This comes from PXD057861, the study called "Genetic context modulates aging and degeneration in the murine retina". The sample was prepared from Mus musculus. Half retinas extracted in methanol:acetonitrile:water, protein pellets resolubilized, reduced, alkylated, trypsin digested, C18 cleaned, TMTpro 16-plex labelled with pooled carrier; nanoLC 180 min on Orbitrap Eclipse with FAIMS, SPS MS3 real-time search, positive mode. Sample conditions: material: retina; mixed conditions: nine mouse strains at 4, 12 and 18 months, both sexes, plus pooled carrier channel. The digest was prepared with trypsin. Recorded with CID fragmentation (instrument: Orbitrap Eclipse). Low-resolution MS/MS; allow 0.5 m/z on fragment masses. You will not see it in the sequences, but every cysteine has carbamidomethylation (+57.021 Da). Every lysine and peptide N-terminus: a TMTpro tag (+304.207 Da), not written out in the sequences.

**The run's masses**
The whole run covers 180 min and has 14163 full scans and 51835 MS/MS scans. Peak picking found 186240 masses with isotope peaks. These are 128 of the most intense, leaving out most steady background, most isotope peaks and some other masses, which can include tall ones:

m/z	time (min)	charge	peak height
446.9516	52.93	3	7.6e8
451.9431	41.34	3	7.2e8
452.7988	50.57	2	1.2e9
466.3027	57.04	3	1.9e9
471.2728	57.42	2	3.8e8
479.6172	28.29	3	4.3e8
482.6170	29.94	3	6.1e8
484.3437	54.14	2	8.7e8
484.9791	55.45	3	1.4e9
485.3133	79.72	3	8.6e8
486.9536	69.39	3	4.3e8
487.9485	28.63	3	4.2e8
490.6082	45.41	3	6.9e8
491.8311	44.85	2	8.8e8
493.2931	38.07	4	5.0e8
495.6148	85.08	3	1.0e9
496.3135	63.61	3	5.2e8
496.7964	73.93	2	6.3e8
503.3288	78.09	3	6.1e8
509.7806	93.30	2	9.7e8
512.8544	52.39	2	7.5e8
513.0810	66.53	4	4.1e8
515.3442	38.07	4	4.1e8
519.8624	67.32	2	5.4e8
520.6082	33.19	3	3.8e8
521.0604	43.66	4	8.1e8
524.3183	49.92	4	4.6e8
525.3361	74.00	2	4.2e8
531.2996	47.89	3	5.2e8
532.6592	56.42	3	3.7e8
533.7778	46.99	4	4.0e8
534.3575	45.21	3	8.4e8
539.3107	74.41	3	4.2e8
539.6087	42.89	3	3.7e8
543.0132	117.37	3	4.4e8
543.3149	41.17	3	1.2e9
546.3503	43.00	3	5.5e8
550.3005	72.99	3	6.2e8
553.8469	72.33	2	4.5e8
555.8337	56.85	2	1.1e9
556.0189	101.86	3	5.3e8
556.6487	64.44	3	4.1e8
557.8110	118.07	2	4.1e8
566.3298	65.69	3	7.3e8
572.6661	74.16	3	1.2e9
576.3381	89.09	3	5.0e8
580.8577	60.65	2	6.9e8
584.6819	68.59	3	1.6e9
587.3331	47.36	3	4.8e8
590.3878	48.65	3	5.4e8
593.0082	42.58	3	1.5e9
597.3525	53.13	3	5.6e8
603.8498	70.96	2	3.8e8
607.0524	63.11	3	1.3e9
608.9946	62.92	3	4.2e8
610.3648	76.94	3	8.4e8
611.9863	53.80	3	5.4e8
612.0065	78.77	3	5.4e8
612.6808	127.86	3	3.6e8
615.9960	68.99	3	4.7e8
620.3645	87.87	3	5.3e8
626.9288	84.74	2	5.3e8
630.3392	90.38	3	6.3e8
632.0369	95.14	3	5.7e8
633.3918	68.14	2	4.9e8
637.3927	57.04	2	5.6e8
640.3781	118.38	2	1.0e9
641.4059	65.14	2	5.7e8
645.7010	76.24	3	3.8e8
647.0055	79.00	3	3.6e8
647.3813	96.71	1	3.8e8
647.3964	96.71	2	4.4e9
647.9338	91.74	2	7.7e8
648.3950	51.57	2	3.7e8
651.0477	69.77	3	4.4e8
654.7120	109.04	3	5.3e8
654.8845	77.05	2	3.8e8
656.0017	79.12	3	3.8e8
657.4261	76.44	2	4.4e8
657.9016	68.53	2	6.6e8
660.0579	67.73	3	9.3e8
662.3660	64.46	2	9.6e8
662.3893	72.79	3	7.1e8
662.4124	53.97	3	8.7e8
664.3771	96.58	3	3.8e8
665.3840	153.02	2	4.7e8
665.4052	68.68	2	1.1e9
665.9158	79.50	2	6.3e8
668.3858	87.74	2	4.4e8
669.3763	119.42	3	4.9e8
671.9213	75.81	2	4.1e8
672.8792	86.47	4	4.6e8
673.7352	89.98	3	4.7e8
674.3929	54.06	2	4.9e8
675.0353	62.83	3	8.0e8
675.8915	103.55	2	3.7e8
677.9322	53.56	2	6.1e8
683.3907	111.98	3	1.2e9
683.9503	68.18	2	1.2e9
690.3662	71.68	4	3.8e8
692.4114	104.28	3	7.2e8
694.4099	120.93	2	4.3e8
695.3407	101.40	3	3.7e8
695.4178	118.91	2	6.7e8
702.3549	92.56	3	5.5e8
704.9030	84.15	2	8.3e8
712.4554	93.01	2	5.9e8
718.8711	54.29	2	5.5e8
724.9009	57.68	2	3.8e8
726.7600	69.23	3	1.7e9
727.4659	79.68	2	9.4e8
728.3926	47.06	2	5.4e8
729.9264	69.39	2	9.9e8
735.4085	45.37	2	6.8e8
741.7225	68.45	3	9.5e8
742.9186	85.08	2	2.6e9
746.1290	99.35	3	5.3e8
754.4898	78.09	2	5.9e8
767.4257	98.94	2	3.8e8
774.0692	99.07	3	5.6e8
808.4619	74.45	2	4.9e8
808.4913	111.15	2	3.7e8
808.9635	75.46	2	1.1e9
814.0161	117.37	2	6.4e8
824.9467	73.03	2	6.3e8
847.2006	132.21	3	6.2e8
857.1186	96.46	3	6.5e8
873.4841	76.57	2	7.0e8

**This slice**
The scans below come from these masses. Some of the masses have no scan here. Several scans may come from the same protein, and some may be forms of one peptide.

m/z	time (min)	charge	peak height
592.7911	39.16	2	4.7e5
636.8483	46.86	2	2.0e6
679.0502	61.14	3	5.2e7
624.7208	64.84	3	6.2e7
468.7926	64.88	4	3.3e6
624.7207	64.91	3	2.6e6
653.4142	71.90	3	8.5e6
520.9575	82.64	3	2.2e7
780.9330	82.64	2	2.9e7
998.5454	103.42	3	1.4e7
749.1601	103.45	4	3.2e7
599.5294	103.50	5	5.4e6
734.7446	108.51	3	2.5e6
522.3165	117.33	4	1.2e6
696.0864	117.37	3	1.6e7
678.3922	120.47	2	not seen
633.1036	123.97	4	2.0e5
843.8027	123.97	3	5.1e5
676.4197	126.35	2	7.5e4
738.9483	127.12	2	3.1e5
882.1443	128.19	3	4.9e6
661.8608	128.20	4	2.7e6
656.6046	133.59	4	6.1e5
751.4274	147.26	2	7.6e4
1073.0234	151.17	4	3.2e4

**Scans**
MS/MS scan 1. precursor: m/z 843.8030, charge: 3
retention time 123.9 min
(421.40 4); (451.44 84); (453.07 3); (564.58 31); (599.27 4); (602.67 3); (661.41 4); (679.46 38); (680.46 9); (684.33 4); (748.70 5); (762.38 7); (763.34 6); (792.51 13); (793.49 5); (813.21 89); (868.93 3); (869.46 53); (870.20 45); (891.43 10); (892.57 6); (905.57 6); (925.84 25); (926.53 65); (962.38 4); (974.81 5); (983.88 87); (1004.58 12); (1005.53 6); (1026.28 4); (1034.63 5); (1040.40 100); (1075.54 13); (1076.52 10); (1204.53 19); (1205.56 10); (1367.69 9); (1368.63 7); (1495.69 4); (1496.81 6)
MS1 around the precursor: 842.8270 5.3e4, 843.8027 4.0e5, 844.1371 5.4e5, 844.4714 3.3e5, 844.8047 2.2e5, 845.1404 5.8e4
Putative peptide: AMQQQLAEYQELLDIK
Confidence: 0.99
Source protein: Lamin-B2 (Lmnb2, P21619)
Peak assignments:
(421.40 4) unknown; (451.44 84) y1; (453.07 3) unknown; (564.58 31) y2; (599.27 4) unknown; (602.67 3) b8++; (661.41 4) y3-H2O; (679.46 38) y3; (680.46 9) y3 M+1; (684.33 4) b9++; (748.70 5) unknown; (762.38 7) unknown; (763.34 6) unknown; (792.51 13) y4; (793.49 5) y4 M+1; (813.21 89) b11++; (868.93 3) unknown; (869.46 53) b12++; (870.20 45) unknown; (891.43 10) b5; (892.57 6) b5 M+1; (905.57 6) y5; (925.84 25) b13++; (926.53 65) unknown; (962.38 4) unknown; (974.81 5) unknown; (983.88 87) b14++; (1004.58 12) b6; (1005.53 6) b6 M+1; (1026.28 4) unknown; (1034.63 5) y6; (1040.40 100) b15++; (1075.54 13) b7; (1076.52 10) b7 M+1; (1204.53 19) b8; (1205.56 10) b8 M+1; (1367.69 9) b9; (1368.63 7) b9 M+1; (1495.69 4) b10; (1496.81 6) unknown

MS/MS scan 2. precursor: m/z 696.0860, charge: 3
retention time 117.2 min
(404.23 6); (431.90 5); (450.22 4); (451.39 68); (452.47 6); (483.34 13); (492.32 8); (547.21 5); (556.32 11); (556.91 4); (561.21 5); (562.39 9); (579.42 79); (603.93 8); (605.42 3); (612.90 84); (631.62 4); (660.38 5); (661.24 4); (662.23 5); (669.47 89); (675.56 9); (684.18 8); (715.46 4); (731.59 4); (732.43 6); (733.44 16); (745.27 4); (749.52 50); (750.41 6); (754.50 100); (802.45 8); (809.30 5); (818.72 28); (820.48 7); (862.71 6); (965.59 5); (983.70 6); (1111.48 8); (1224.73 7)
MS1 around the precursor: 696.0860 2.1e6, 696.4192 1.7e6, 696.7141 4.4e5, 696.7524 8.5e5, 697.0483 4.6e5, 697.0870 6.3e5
Putative peptide: VESLSYQLLGLQK
Confidence: 0.99
Source protein: Lamin-B2 (Lmnb2, P21619)
Peak assignments:
(404.23 6) b1; (431.90 5) y5++; (450.22 4) unknown; (451.39 68) y1; (452.47 6) y1 M+1; (483.34 13) b6-H2O++; (492.32 8) b6++; (547.21 5) unknown; (556.32 11) b7++; (556.91 4) unknown; (561.21 5) unknown; (562.39 9) y2-NH3; (579.42 79) y2; (603.93 8) b8-H2O++; (605.42 3) unknown; (612.90 84) b8++; (631.62 4) unknown; (660.38 5) b9-H2O++; (661.24 4) unknown; (662.23 5) unknown; (669.47 89) b9++; (675.56 9) y3-NH3; (684.18 8) unknown; (715.46 4) b4-H2O; (731.59 4) y4-H2O; (732.43 6) y4-NH3; (733.44 16) b4; (745.27 4) unknown; (749.52 50) y4; (750.41 6) y4 M+1; (754.50 100) b11++; (802.45 8) b5-H2O; (809.30 5) unknown; (818.72 28) b12++; (820.48 7) b5; (862.71 6) y5; (965.59 5) b6-H2O; (983.70 6) b6; (1111.48 8) unknown; (1224.73 7) b8

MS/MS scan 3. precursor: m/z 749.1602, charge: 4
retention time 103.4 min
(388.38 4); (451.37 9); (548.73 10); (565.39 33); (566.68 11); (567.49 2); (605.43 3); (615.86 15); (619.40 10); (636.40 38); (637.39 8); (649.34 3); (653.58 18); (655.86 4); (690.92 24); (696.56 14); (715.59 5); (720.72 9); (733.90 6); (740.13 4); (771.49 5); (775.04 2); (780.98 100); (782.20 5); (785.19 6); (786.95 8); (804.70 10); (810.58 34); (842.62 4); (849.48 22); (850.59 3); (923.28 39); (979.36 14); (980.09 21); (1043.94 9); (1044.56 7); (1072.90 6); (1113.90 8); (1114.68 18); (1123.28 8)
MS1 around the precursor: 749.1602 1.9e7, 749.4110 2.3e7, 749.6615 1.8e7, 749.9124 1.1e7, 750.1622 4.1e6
Putative peptide: EDDKLTEEEFIEGTLANK
Confidence: 0.99
Source protein: Recoverin (Rcvrn, P34057)
Peak assignments:
(388.38 4) unknown; (451.37 9) y1; (548.73 10) b4++; (565.39 33) y2; (566.68 11) unknown; (567.49 2) unknown; (605.43 3) b5++; (615.86 15) unknown; (619.40 10) y3-NH3; (636.40 38) y3; (637.39 8) y3 M+1; (649.34 3) unknown; (653.58 18) unknown; (655.86 4) b6++; (690.92 24) unknown; (696.56 14) unknown; (715.59 5) unknown; (720.72 9) b7++; (733.90 6) unknown; (740.13 4) unknown; (771.49 5) unknown; (775.04 2) unknown; (780.98 100) unknown; (782.20 5) unknown; (785.19 6) b8++; (786.95 8) unknown; (804.70 10) unknown; (810.58 34) unknown; (842.62 4) y12++; (849.48 22) b9++; (850.59 3) unknown; (923.28 39) b10++; (979.36 14) b11++; (980.09 21) unknown; (1043.94 9) b12++; (1044.56 7) unknown; (1072.90 6) b13++; (1113.90 8) unknown; (1114.68 18) unknown; (1123.28 8) b14++

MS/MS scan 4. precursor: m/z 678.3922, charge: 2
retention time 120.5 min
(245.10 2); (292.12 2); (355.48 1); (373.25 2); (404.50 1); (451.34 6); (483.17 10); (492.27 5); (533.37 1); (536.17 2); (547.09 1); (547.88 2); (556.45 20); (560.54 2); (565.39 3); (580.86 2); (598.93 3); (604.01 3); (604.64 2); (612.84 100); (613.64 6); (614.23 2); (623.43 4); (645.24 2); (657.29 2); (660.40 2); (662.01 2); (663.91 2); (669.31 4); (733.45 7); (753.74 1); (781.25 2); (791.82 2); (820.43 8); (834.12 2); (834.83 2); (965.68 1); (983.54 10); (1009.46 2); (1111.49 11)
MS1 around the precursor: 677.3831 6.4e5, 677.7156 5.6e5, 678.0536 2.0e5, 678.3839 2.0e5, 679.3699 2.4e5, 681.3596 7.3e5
Against scan 2, this peptide measures about 730.47 Da lighter. The peaks in common include scan 2's b4, b5 and b6.
Putative peptide: VESLSYQLL
Confidence: 0.99
Source protein: Lamin-B2 (Lmnb2, P21619)
Peak assignments:
(245.10 2) unknown; (292.12 2) unknown; (355.48 1) unknown; (373.25 2) y3; (404.50 1) unknown; (451.34 6) unknown; (483.17 10) unknown; (492.27 5) unknown; (533.37 1) b2; (536.17 2) unknown; (547.09 1) unknown; (547.88 2) unknown; (556.45 20) unknown; (560.54 2) unknown; (565.39 3) unknown; (580.86 2) unknown; (598.93 3) unknown; (604.01 3) unknown; (604.64 2) unknown; (612.84 100) unknown; (613.64 6) unknown; (614.23 2) unknown; (623.43 4) y5; (645.24 2) unknown; (657.29 2) unknown; (660.40 2) unknown; (662.01 2) unknown; (663.91 2) unknown; (669.31 4) p-H2O++; (733.45 7) b4; (753.74 1) unknown; (781.25 2) unknown; (791.82 2) unknown; (820.43 8) b5; (834.12 2) unknown; (834.83 2) unknown; (965.68 1) unknown; (983.54 10) b6; (1009.46 2) unknown; (1111.49 11) b7

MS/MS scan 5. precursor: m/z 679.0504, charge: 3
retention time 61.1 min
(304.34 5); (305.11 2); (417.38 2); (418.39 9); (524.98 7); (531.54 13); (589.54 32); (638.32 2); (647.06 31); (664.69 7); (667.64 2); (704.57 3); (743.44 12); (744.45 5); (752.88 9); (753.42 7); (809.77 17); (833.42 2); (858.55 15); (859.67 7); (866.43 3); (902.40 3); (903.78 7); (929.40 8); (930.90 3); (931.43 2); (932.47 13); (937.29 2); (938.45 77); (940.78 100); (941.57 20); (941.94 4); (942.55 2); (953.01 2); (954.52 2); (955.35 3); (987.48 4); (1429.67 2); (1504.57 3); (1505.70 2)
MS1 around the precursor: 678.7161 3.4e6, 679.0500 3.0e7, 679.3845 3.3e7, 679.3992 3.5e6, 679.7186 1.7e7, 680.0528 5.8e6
Putative peptide: LLPDDENTPEKR
Confidence: 0.99
Source protein: Recoverin (Rcvrn, P34057)
Peak assignments:
(304.34 5) y2++; (305.11 2) unknown; (417.38 2) y4++; (418.39 9) b1; (524.98 7) y6++; (531.54 13) b2; (589.54 32) y7++; (638.32 2) unknown; (647.06 31) y8++; (664.69 7) unknown; (667.64 2) unknown; (704.57 3) y9++; (743.44 12) b4; (744.45 5) b4 M+1; (752.88 9) y10++; (753.42 7) unknown; (809.77 17) y11++; (833.42 2) y4; (858.55 15) b5; (859.67 7) b5 M+1; (866.43 3) unknown; (902.40 3) unknown; (903.78 7) unknown; (929.40 8) unknown; (930.90 3) b11++; (931.43 2) unknown; (932.47 13) unknown; (937.29 2) unknown; (938.45 77) unknown; (940.78 100) unknown; (941.57 20) unknown; (941.94 4) unknown; (942.55 2) unknown; (953.01 2) unknown; (954.52 2) unknown; (955.35 3) unknown; (987.48 4) b6; (1429.67 2) unknown; (1504.57 3) y10; (1505.70 2) y10 M+1

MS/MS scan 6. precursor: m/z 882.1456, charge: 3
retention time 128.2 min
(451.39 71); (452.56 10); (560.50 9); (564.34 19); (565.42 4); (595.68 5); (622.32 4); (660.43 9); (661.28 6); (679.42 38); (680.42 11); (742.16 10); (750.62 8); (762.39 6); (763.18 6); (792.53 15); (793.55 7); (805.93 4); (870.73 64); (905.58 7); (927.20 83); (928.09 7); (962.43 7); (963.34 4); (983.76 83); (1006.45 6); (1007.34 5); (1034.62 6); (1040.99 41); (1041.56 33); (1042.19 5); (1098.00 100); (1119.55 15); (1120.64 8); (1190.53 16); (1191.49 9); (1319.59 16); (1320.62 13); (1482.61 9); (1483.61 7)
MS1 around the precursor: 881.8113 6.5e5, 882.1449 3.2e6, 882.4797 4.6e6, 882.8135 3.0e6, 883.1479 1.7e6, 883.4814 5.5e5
Compared with scan 1, the neutral mass is about 115.03 Da heavier. Recurring here: that scan's y1, y2, y3, y4, y5 and y6. Moved by the same mass, divided by the ion's charge: scan 1's b5 to 1006.45 (b6 here), b6 to 1119.55 (b7 here), b7 to 1190.53 (b8 here), b8 to 1319.59 (b9 here), b8++ to 660.43 (b9++ here).
Putative peptide: DAMQQQLAEYQELLDIK
Confidence: 0.99
Source protein: Lamin-B2 (Lmnb2, P21619)
Peak assignments:
(451.39 71) y1; (452.56 10) y1 M+1; (560.50 9) b7++; (564.34 19) y2; (565.42 4) y2 M+1; (595.68 5) b8++; (622.32 4) b3; (660.43 9) b9++; (661.28 6) unknown; (679.42 38) y3; (680.42 11) y3 M+1; (742.16 10) b10++; (750.62 8) unknown; (762.39 6) unknown; (763.18 6) unknown; (792.53 15) y4; (793.55 7) y4 M+1; (805.93 4) b11++; (870.73 64) b12++; (905.58 7) y5; (927.20 83) b13++; (928.09 7) unknown; (962.43 7) unknown; (963.34 4) unknown; (983.76 83) b14++; (1006.45 6) b6; (1007.34 5) b6 M+1; (1034.62 6) y6; (1040.99 41) b15++; (1041.56 33) unknown; (1042.19 5) unknown; (1098.00 100) b16++; (1119.55 15) b7; (1120.64 8) b7 M+1; (1190.53 16) b8; (1191.49 9) b8 M+1; (1319.59 16) b9; (1320.62 13) b9 M+1; (1482.61 9) b10; (1483.61 7) b10 M+1

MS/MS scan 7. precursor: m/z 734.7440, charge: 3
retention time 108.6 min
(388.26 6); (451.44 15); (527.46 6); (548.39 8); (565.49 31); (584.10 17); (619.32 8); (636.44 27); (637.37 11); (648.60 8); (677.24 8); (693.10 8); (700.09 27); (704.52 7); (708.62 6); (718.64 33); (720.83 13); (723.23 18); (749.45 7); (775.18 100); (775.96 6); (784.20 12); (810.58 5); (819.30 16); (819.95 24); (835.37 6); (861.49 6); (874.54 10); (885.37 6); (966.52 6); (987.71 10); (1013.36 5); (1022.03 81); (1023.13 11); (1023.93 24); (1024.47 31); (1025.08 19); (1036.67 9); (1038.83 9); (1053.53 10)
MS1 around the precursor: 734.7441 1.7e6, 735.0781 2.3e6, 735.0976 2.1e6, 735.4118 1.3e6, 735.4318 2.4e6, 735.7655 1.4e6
Against scan 3, this peptide measures about 791.40 Da lighter. Recurring here: scan 3's y1, y2 and y3. Shifted by that mass, divided by the ion's charge: that scan's b11++ to 584.10 (b7++ here), b13++ to 677.24 (b9++ here).
Putative peptide: LTEEEFIEGTLANK
Confidence: 0.90
Source protein: Recoverin (Rcvrn, P34057)
Peak assignments:
(388.26 6) unknown; (451.44 15) y1; (527.46 6) unknown; (548.39 8) y2-NH3; (565.49 31) y2; (584.10 17) b7++; (619.32 8) unknown; (636.44 27) y3; (637.37 11) y3 M+1; (648.60 8) b8++ or b3; (677.24 8) b9++; (693.10 8) unknown; (700.09 27) unknown; (704.52 7) y10-H2O++; (708.62 6) unknown; (718.64 33) b10-H2O++; (720.83 13) unknown; (723.23 18) unknown; (749.45 7) unknown; (775.18 100) b11-H2O++; (775.96 6) unknown; (784.20 12) b11++; (810.58 5) b12-H2O++; (819.30 16) b12++; (819.95 24) unknown; (835.37 6) unknown; (861.49 6) unknown; (874.54 10) unknown; (885.37 6) unknown; (966.52 6) unknown; (987.71 10) unknown; (1013.36 5) unknown; (1022.03 81) unknown; (1023.13 11) unknown; (1023.93 24) unknown; (1024.47 31) unknown; (1025.08 19) unknown; (1036.67 9) y7; (1038.83 9) unknown; (1053.53 10) b6

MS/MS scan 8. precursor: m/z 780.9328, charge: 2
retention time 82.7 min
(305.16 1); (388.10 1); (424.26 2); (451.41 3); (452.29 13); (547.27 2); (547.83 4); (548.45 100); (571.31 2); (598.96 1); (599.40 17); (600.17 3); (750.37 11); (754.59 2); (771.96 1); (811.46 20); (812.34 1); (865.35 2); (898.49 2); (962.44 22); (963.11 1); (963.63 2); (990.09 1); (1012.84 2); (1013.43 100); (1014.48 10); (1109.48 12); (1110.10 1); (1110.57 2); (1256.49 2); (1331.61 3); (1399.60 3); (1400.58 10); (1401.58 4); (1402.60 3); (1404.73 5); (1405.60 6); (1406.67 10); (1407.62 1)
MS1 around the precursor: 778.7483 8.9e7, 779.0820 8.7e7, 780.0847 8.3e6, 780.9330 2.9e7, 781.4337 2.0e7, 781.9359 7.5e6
Putative peptide: FFPDSDPK
Confidence: 0.99
Source protein: Recoverin (Rcvrn, P34057)
Peak assignments:
(305.16 1) unknown; (388.10 1) unknown; (424.26 2) a1; (451.41 3) y1; (452.29 13) b1; (547.27 2) unknown; (547.83 4) unknown; (548.45 100) y2; (571.31 2) unknown; (598.96 1) unknown; (599.40 17) b2; (600.17 3) unknown; (750.37 11) y4; (754.59 2) unknown; (771.96 1) unknown; (811.46 20) b4; (812.34 1) b4 M+1; (865.35 2) unknown; (898.49 2) b5; (962.44 22) y6; (963.11 1) unknown; (963.63 2) unknown; (990.09 1) unknown; (1012.84 2) unknown; (1013.43 100) b6; (1014.48 10) b6 M+1; (1109.48 12) y7; (1110.10 1) unknown; (1110.57 2) unknown; (1256.49 2) unknown; (1331.61 3) unknown; (1399.60 3) unknown; (1400.58 10) unknown; (1401.58 4) unknown; (1402.60 3) unknown; (1404.73 5) unknown; (1405.60 6) unknown; (1406.67 10) unknown; (1407.62 1) unknown

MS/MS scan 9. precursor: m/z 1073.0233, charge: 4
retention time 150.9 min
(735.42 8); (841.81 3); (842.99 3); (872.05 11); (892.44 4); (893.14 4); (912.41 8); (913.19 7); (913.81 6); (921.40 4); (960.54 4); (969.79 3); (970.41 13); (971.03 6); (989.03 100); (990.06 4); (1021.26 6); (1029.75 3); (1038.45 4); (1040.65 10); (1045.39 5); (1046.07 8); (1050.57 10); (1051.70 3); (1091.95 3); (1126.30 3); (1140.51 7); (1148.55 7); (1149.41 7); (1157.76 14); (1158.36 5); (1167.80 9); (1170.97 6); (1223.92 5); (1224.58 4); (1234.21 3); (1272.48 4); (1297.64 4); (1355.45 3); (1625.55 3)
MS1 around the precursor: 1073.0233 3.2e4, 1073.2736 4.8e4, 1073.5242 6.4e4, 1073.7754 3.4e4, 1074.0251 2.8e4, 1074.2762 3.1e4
Putative peptide: AMNNPDDDDDDYGTIDELPPDSLITLVQPELPTLSR
Confidence: 0.60
Source protein: HEAT repeat-containing protein 5B (Heatr5b, Q8C547), if the peptide is right
Peak assignments:
(735.42 8) b4; (841.81 3) unknown; (842.99 3) unknown; (872.05 11) b13++; (892.44 4) unknown; (893.14 4) unknown; (912.41 8) y8; (913.19 7) unknown; (913.81 6) unknown; (921.40 4) unknown; (960.54 4) unknown; (969.79 3) unknown; (970.41 13) unknown; (971.03 6) unknown; (989.03 100) y18++; (990.06 4) unknown; (1021.26 6) unknown; (1029.75 3) unknown; (1038.45 4) unknown; (1040.65 10) y9; (1045.39 5) unknown; (1046.07 8) unknown; (1050.57 10) unknown; (1051.70 3) unknown; (1091.95 3) unknown; (1126.30 3) unknown; (1140.51 7) unknown; (1148.55 7) b18-H2O++; (1149.41 7) unknown; (1157.76 14) b18++; (1158.36 5) unknown; (1167.80 9) unknown; (1170.97 6) unknown; (1223.92 5) y22++; (1224.58 4) unknown; (1234.21 3) unknown; (1272.48 4) unknown; (1297.64 4) unknown; (1355.45 3) unknown; (1625.55 3) b27++

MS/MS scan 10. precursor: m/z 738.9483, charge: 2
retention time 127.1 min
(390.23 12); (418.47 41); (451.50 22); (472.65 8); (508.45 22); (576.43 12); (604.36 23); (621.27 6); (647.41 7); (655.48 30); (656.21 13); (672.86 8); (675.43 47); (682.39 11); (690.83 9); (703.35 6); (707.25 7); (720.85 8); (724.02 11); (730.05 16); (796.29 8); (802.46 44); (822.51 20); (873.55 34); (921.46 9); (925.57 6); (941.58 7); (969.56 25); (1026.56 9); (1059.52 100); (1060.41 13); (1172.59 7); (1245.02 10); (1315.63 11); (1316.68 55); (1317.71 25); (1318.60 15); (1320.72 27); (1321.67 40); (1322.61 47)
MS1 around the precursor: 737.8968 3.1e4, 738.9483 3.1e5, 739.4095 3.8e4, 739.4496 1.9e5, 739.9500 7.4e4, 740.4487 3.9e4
Putative peptide: IWAFFGK
Confidence: 0.99
Source protein: Recoverin (Rcvrn, P34057)
Peak assignments:
(390.23 12) a1; (418.47 41) b1; (451.50 22) y1; (472.65 8) unknown; (508.45 22) y2; (576.43 12) a2; (604.36 23) b2; (621.27 6) unknown; (647.41 7) a3; (655.48 30) y3; (656.21 13) unknown; (672.86 8) unknown; (675.43 47) b3; (682.39 11) unknown; (690.83 9) unknown; (703.35 6) unknown; (707.25 7) unknown; (720.85 8) unknown; (724.02 11) unknown; (730.05 16) p-H2O++; (796.29 8) unknown; (802.46 44) y4; (822.51 20) b4; (873.55 34) y5; (921.46 9) unknown; (925.57 6) unknown; (941.58 7) a5; (969.56 25) b5; (1026.56 9) b6; (1059.52 100) y6; (1060.41 13) y6 M+1; (1172.59 7) unknown; (1245.02 10) unknown; (1315.63 11) unknown; (1316.68 55) unknown; (1317.71 25) unknown; (1318.60 15) unknown; (1320.72 27) unknown; (1321.67 40) unknown; (1322.61 47) unknown

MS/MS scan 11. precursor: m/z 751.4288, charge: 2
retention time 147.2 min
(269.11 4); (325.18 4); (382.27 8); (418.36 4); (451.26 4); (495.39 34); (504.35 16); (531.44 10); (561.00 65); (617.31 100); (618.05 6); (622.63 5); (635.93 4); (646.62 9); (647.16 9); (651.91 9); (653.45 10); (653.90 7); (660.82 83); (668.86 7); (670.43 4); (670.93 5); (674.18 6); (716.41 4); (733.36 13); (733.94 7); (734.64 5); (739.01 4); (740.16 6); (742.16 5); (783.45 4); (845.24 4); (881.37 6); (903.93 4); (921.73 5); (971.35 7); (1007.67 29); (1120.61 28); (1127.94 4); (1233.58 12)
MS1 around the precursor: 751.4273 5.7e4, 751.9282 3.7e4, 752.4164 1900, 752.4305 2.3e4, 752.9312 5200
Putative peptide: ILDPTYILSY
Confidence: 0.99
Source protein: Antiviral innate immune response receptor RIG-I (Rigi, Q6Q899)
Peak assignments:
(269.11 4) y2; (325.18 4) unknown; (382.27 8) y3; (418.36 4) b1; (451.26 4) unknown; (495.39 34) y4; (504.35 16) unknown; (531.44 10) b2; (561.00 65) unknown; (617.31 100) unknown; (618.05 6) unknown; (622.63 5) unknown; (635.93 4) unknown; (646.62 9) b3; (647.16 9) unknown; (651.91 9) unknown; (653.45 10) unknown; (653.90 7) unknown; (660.82 83) unknown; (668.86 7) unknown; (670.43 4) unknown; (670.93 5) unknown; (674.18 6) unknown; (716.41 4) unknown; (733.36 13) unknown; (733.94 7) unknown; (734.64 5) unknown; (739.01 4) unknown; (740.16 6) unknown; (742.16 5) unknown; (783.45 4) unknown; (845.24 4) unknown; (881.37 6) unknown; (903.93 4) unknown; (921.73 5) unknown; (971.35 7) y8; (1007.67 29) b6; (1120.61 28) b7; (1127.94 4) unknown; (1233.58 12) b8

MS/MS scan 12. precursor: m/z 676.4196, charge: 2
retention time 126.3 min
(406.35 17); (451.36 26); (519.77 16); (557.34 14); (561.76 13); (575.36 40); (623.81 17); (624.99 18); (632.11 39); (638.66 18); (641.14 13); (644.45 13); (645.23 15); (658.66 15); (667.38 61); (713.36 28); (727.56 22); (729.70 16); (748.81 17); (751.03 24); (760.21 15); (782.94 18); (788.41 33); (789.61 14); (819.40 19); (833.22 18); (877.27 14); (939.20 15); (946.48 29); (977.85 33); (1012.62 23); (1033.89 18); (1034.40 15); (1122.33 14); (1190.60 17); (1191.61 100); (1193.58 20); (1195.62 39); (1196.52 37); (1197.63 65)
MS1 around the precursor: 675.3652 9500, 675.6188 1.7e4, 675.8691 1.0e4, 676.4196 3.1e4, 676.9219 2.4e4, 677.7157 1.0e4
Putative peptide: TILTMLLSR
Confidence: 0.90
Source protein: Cullin-9 (Cul9, Q80TT8)
Peak assignments:
(406.35 17) b1; (451.36 26) unknown; (519.77 16) unknown; (557.34 14) unknown; (561.76 13) unknown; (575.36 40) unknown; (623.81 17) unknown; (624.99 18) unknown; (632.11 39) b3; (638.66 18) unknown; (641.14 13) unknown; (644.45 13) unknown; (645.23 15) unknown; (658.66 15) unknown; (667.38 61) p-H2O++; (713.36 28) unknown; (727.56 22) unknown; (729.70 16) unknown; (748.81 17) unknown; (751.03 24) unknown; (760.21 15) unknown; (782.94 18) unknown; (788.41 33) unknown; (789.61 14) unknown; (819.40 19) unknown; (833.22 18) y7; (877.27 14) unknown; (939.20 15) unknown; (946.48 29) y8; (977.85 33) unknown; (1012.62 23) unknown; (1033.89 18) unknown; (1034.40 15) unknown; (1122.33 14) unknown; (1190.60 17) unknown; (1191.61 100) unknown; (1193.58 20) unknown; (1195.62 39) unknown; (1196.52 37) unknown; (1197.63 65) unknown

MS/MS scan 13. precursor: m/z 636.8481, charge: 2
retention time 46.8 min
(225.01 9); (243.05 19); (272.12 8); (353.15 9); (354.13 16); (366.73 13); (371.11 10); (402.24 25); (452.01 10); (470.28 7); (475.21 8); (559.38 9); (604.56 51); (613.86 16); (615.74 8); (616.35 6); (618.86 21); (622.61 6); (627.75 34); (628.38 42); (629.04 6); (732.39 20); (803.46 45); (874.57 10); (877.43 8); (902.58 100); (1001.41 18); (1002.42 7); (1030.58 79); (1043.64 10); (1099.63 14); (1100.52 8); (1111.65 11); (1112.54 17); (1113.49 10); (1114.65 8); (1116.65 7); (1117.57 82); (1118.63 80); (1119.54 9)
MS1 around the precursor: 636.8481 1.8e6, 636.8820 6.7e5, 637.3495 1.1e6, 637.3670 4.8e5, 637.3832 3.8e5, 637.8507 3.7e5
Putative peptide: GIEQAVQSH
Confidence: 0.99
Source protein: MICOS complex subunit Mic60 (Immt, Q8CAQ8)
Peak assignments:
(225.01 9) y2-H2O; (243.05 19) y2; (272.12 8) unknown; (353.15 9) y3-H2O; (354.13 16) y3-NH3; (366.73 13) unknown; (371.11 10) y3; (402.24 25) unknown; (452.01 10) unknown; (470.28 7) y4; (475.21 8) b2; (559.38 9) unknown; (604.56 51) unknown; (613.86 16) unknown; (615.74 8) unknown; (616.35 6) unknown; (618.86 21) unknown; (622.61 6) unknown; (627.75 34) p-H2O++; (628.38 42) unknown; (629.04 6) unknown; (732.39 20) b4; (803.46 45) b5; (874.57 10) a6; (877.43 8) unknown; (902.58 100) b6; (1001.41 18) unknown; (1002.42 7) unknown; (1030.58 79) b7; (1043.64 10) unknown; (1099.63 14) b8-H2O; (1100.52 8) b8-H2O M+1; (1111.65 11) unknown; (1112.54 17) unknown; (1113.49 10) unknown; (1114.65 8) unknown; (1116.65 7) unknown; (1117.57 82) b8; (1118.63 80) unknown; (1119.54 9) unknown

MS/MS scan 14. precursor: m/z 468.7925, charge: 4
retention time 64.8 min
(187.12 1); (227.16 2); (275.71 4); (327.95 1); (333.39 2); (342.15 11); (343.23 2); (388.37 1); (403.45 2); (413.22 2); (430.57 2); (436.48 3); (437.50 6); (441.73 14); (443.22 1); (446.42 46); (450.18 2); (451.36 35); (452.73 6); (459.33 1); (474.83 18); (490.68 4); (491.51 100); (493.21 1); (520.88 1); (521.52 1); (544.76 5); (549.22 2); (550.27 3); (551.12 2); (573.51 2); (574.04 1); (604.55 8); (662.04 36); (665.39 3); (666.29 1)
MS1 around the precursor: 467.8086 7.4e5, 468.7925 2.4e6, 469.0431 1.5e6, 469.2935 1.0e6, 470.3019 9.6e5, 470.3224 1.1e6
Putative peptide: MIKPEDVK
Confidence: 0.99
Source protein: Recoverin (Rcvrn, P34057)
Peak assignments:
(187.12 1) unknown; (227.16 2) unknown; (275.71 4) unknown; (327.95 1) unknown; (333.39 2) unknown; (342.15 11) unknown; (343.23 2) unknown; (388.37 1) unknown; (403.45 2) unknown; (413.22 2) unknown; (430.57 2) unknown; (436.48 3) unknown; (437.50 6) unknown; (441.73 14) unknown; (443.22 1) unknown; (446.42 46) y5++; (450.18 2) unknown; (451.36 35) y1; (452.73 6) unknown; (459.33 1) unknown; (474.83 18) unknown; (490.68 4) unknown; (491.51 100) b3++; (493.21 1) unknown; (520.88 1) unknown; (521.52 1) unknown; (544.76 5) unknown; (549.22 2) unknown; (550.27 3) y2; (551.12 2) unknown; (573.51 2) unknown; (574.04 1) unknown; (604.55 8) b5++; (662.04 36) b6++; (665.39 3) y3; (666.29 1) y3 M+1

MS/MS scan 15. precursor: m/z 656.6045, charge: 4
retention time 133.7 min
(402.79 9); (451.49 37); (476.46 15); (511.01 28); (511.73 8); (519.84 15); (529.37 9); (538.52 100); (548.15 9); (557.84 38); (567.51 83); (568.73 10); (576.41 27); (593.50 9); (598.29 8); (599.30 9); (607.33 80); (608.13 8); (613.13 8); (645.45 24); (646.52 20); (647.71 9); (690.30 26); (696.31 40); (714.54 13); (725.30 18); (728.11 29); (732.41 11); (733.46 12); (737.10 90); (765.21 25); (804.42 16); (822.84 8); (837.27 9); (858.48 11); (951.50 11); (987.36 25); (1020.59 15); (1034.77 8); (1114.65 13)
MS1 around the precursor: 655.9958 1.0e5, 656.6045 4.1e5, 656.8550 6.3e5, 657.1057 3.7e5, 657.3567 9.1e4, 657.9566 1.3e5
Putative peptide: LEWAFSLYDVDGNGTISK
Confidence: 0.90
Source protein: Recoverin (Rcvrn, P34057)
Peak assignments:
(402.79 9) unknown; (451.49 37) y1; (476.46 15) unknown; (511.01 28) unknown; (511.73 8) unknown; (519.84 15) unknown; (529.37 9) b2-H2O; (538.52 100) y2; (548.15 9) unknown; (557.84 38) unknown; (567.51 83) unknown; (568.73 10) unknown; (576.41 27) unknown; (593.50 9) unknown; (598.29 8) y9++; (599.30 9) unknown; (607.33 80) unknown; (608.13 8) unknown; (613.13 8) unknown; (645.45 24) unknown; (646.52 20) unknown; (647.71 9) unknown; (690.30 26) unknown; (696.31 40) unknown; (714.54 13) unknown; (725.30 18) unknown; (728.11 29) unknown; (732.41 11) unknown; (733.46 12) b3; (737.10 90) y11++; (765.21 25) b10++; (804.42 16) b4; (822.84 8) b11++; (837.27 9) y13++; (858.48 11) unknown; (951.50 11) b5; (987.36 25) b15++; (1020.59 15) b6-H2O; (1034.77 8) b16-H2O++; (1114.65 13) unknown

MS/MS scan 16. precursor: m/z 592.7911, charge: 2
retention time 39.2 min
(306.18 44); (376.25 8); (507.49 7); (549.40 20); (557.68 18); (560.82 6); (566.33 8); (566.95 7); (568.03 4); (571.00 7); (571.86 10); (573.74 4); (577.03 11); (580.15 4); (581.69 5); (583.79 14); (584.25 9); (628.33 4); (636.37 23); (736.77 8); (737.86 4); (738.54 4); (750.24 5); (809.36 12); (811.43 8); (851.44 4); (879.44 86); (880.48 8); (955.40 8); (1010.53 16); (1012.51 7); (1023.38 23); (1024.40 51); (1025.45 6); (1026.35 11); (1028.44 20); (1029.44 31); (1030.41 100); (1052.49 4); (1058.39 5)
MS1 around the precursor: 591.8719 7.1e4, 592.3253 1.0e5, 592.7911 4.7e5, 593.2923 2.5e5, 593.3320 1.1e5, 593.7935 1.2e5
Putative peptide: AMENEMR
Confidence: 0.98
Source protein: MICOS complex subunit Mic60 (Immt, Q8CAQ8)
Peak assignments:
(306.18 44) y2; (376.25 8) b1; (507.49 7) b2; (549.40 20) y4; (557.68 18) unknown; (560.82 6) unknown; (566.33 8) unknown; (566.95 7) unknown; (568.03 4) unknown; (571.00 7) unknown; (571.86 10) unknown; (573.74 4) unknown; (577.03 11) unknown; (580.15 4) unknown; (581.69 5) unknown; (583.79 14) p-H2O++; (584.25 9) unknown; (628.33 4) unknown; (636.37 23) b3; (736.77 8) unknown; (737.86 4) unknown; (738.54 4) unknown; (750.24 5) unknown; (809.36 12) y6; (811.43 8) unknown; (851.44 4) a5; (879.44 86) b5; (880.48 8) b5 M+1; (955.40 8) unknown; (1010.53 16) b6; (1012.51 7) unknown; (1023.38 23) unknown; (1024.40 51) unknown; (1025.45 6) unknown; (1026.35 11) unknown; (1028.44 20) unknown; (1029.44 31) unknown; (1030.41 100) unknown; (1052.49 4) unknown; (1058.39 5) unknown

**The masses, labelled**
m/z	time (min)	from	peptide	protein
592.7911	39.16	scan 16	AMENEMR	Immt
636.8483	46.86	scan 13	GIEQAVQSH	Immt
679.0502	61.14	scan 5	LLPDDENTPEKR	Rcvrn
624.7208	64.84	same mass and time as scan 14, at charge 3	MIKPEDVK	Rcvrn
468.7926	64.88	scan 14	MIKPEDVK	Rcvrn
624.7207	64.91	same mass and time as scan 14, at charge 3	MIKPEDVK	Rcvrn
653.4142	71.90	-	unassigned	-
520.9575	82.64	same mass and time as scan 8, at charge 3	FFPDSDPK	Rcvrn
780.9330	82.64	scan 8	FFPDSDPK	Rcvrn
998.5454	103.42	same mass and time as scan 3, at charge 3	EDDKLTEEEFIEGTLANK	Rcvrn
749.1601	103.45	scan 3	EDDKLTEEEFIEGTLANK	Rcvrn
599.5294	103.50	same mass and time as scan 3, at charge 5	EDDKLTEEEFIEGTLANK	Rcvrn
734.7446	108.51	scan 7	LTEEEFIEGTLANK	Rcvrn
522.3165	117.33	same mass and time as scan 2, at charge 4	VESLSYQLLGLQK	Lmnb2
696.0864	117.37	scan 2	VESLSYQLLGLQK	Lmnb2
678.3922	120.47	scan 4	VESLSYQLL	Lmnb2
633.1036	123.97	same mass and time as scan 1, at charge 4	AMQQQLAEYQELLDIK	Lmnb2
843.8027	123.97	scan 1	AMQQQLAEYQELLDIK	Lmnb2
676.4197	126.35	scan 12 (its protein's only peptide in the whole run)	TILTMLLSR	Cul9 (rests on one peptide)
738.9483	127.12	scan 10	IWAFFGK	Rcvrn
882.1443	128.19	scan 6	DAMQQQLAEYQELLDIK	Lmnb2
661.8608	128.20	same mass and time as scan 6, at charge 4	DAMQQQLAEYQELLDIK	Lmnb2
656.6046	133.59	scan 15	LEWAFSLYDVDGNGTISK	Rcvrn
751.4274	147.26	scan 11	ILDPTYILSY	Rigi
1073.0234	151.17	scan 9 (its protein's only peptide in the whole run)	AMNNPDDDDDDYGTIDELPPDSLITLVQPELPTLSR (uncertain)	Heatr5b, if the peptide is right (rests on one peptide)

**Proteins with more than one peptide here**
- Scans 1, 2, 4 and 6: 4 peptides of Lamin-B2 (Lmnb2, P21619). These scans cover residues 292-304 and 343-359 of its 596 residues.
- Scans 3, 5, 7, 8, 10, 14 and 15: 7 peptides of Recoverin (Rcvrn, P34057). These scans cover residues 56-63, 102-119, 132-151, 155-161 and 163-180 of its 202 residues.
- Scans 13 and 16: 2 peptides of MICOS complex subunit Mic60 (Immt, Q8CAQ8). These scans cover residues 473-479 and 547-555 of its 757 residues.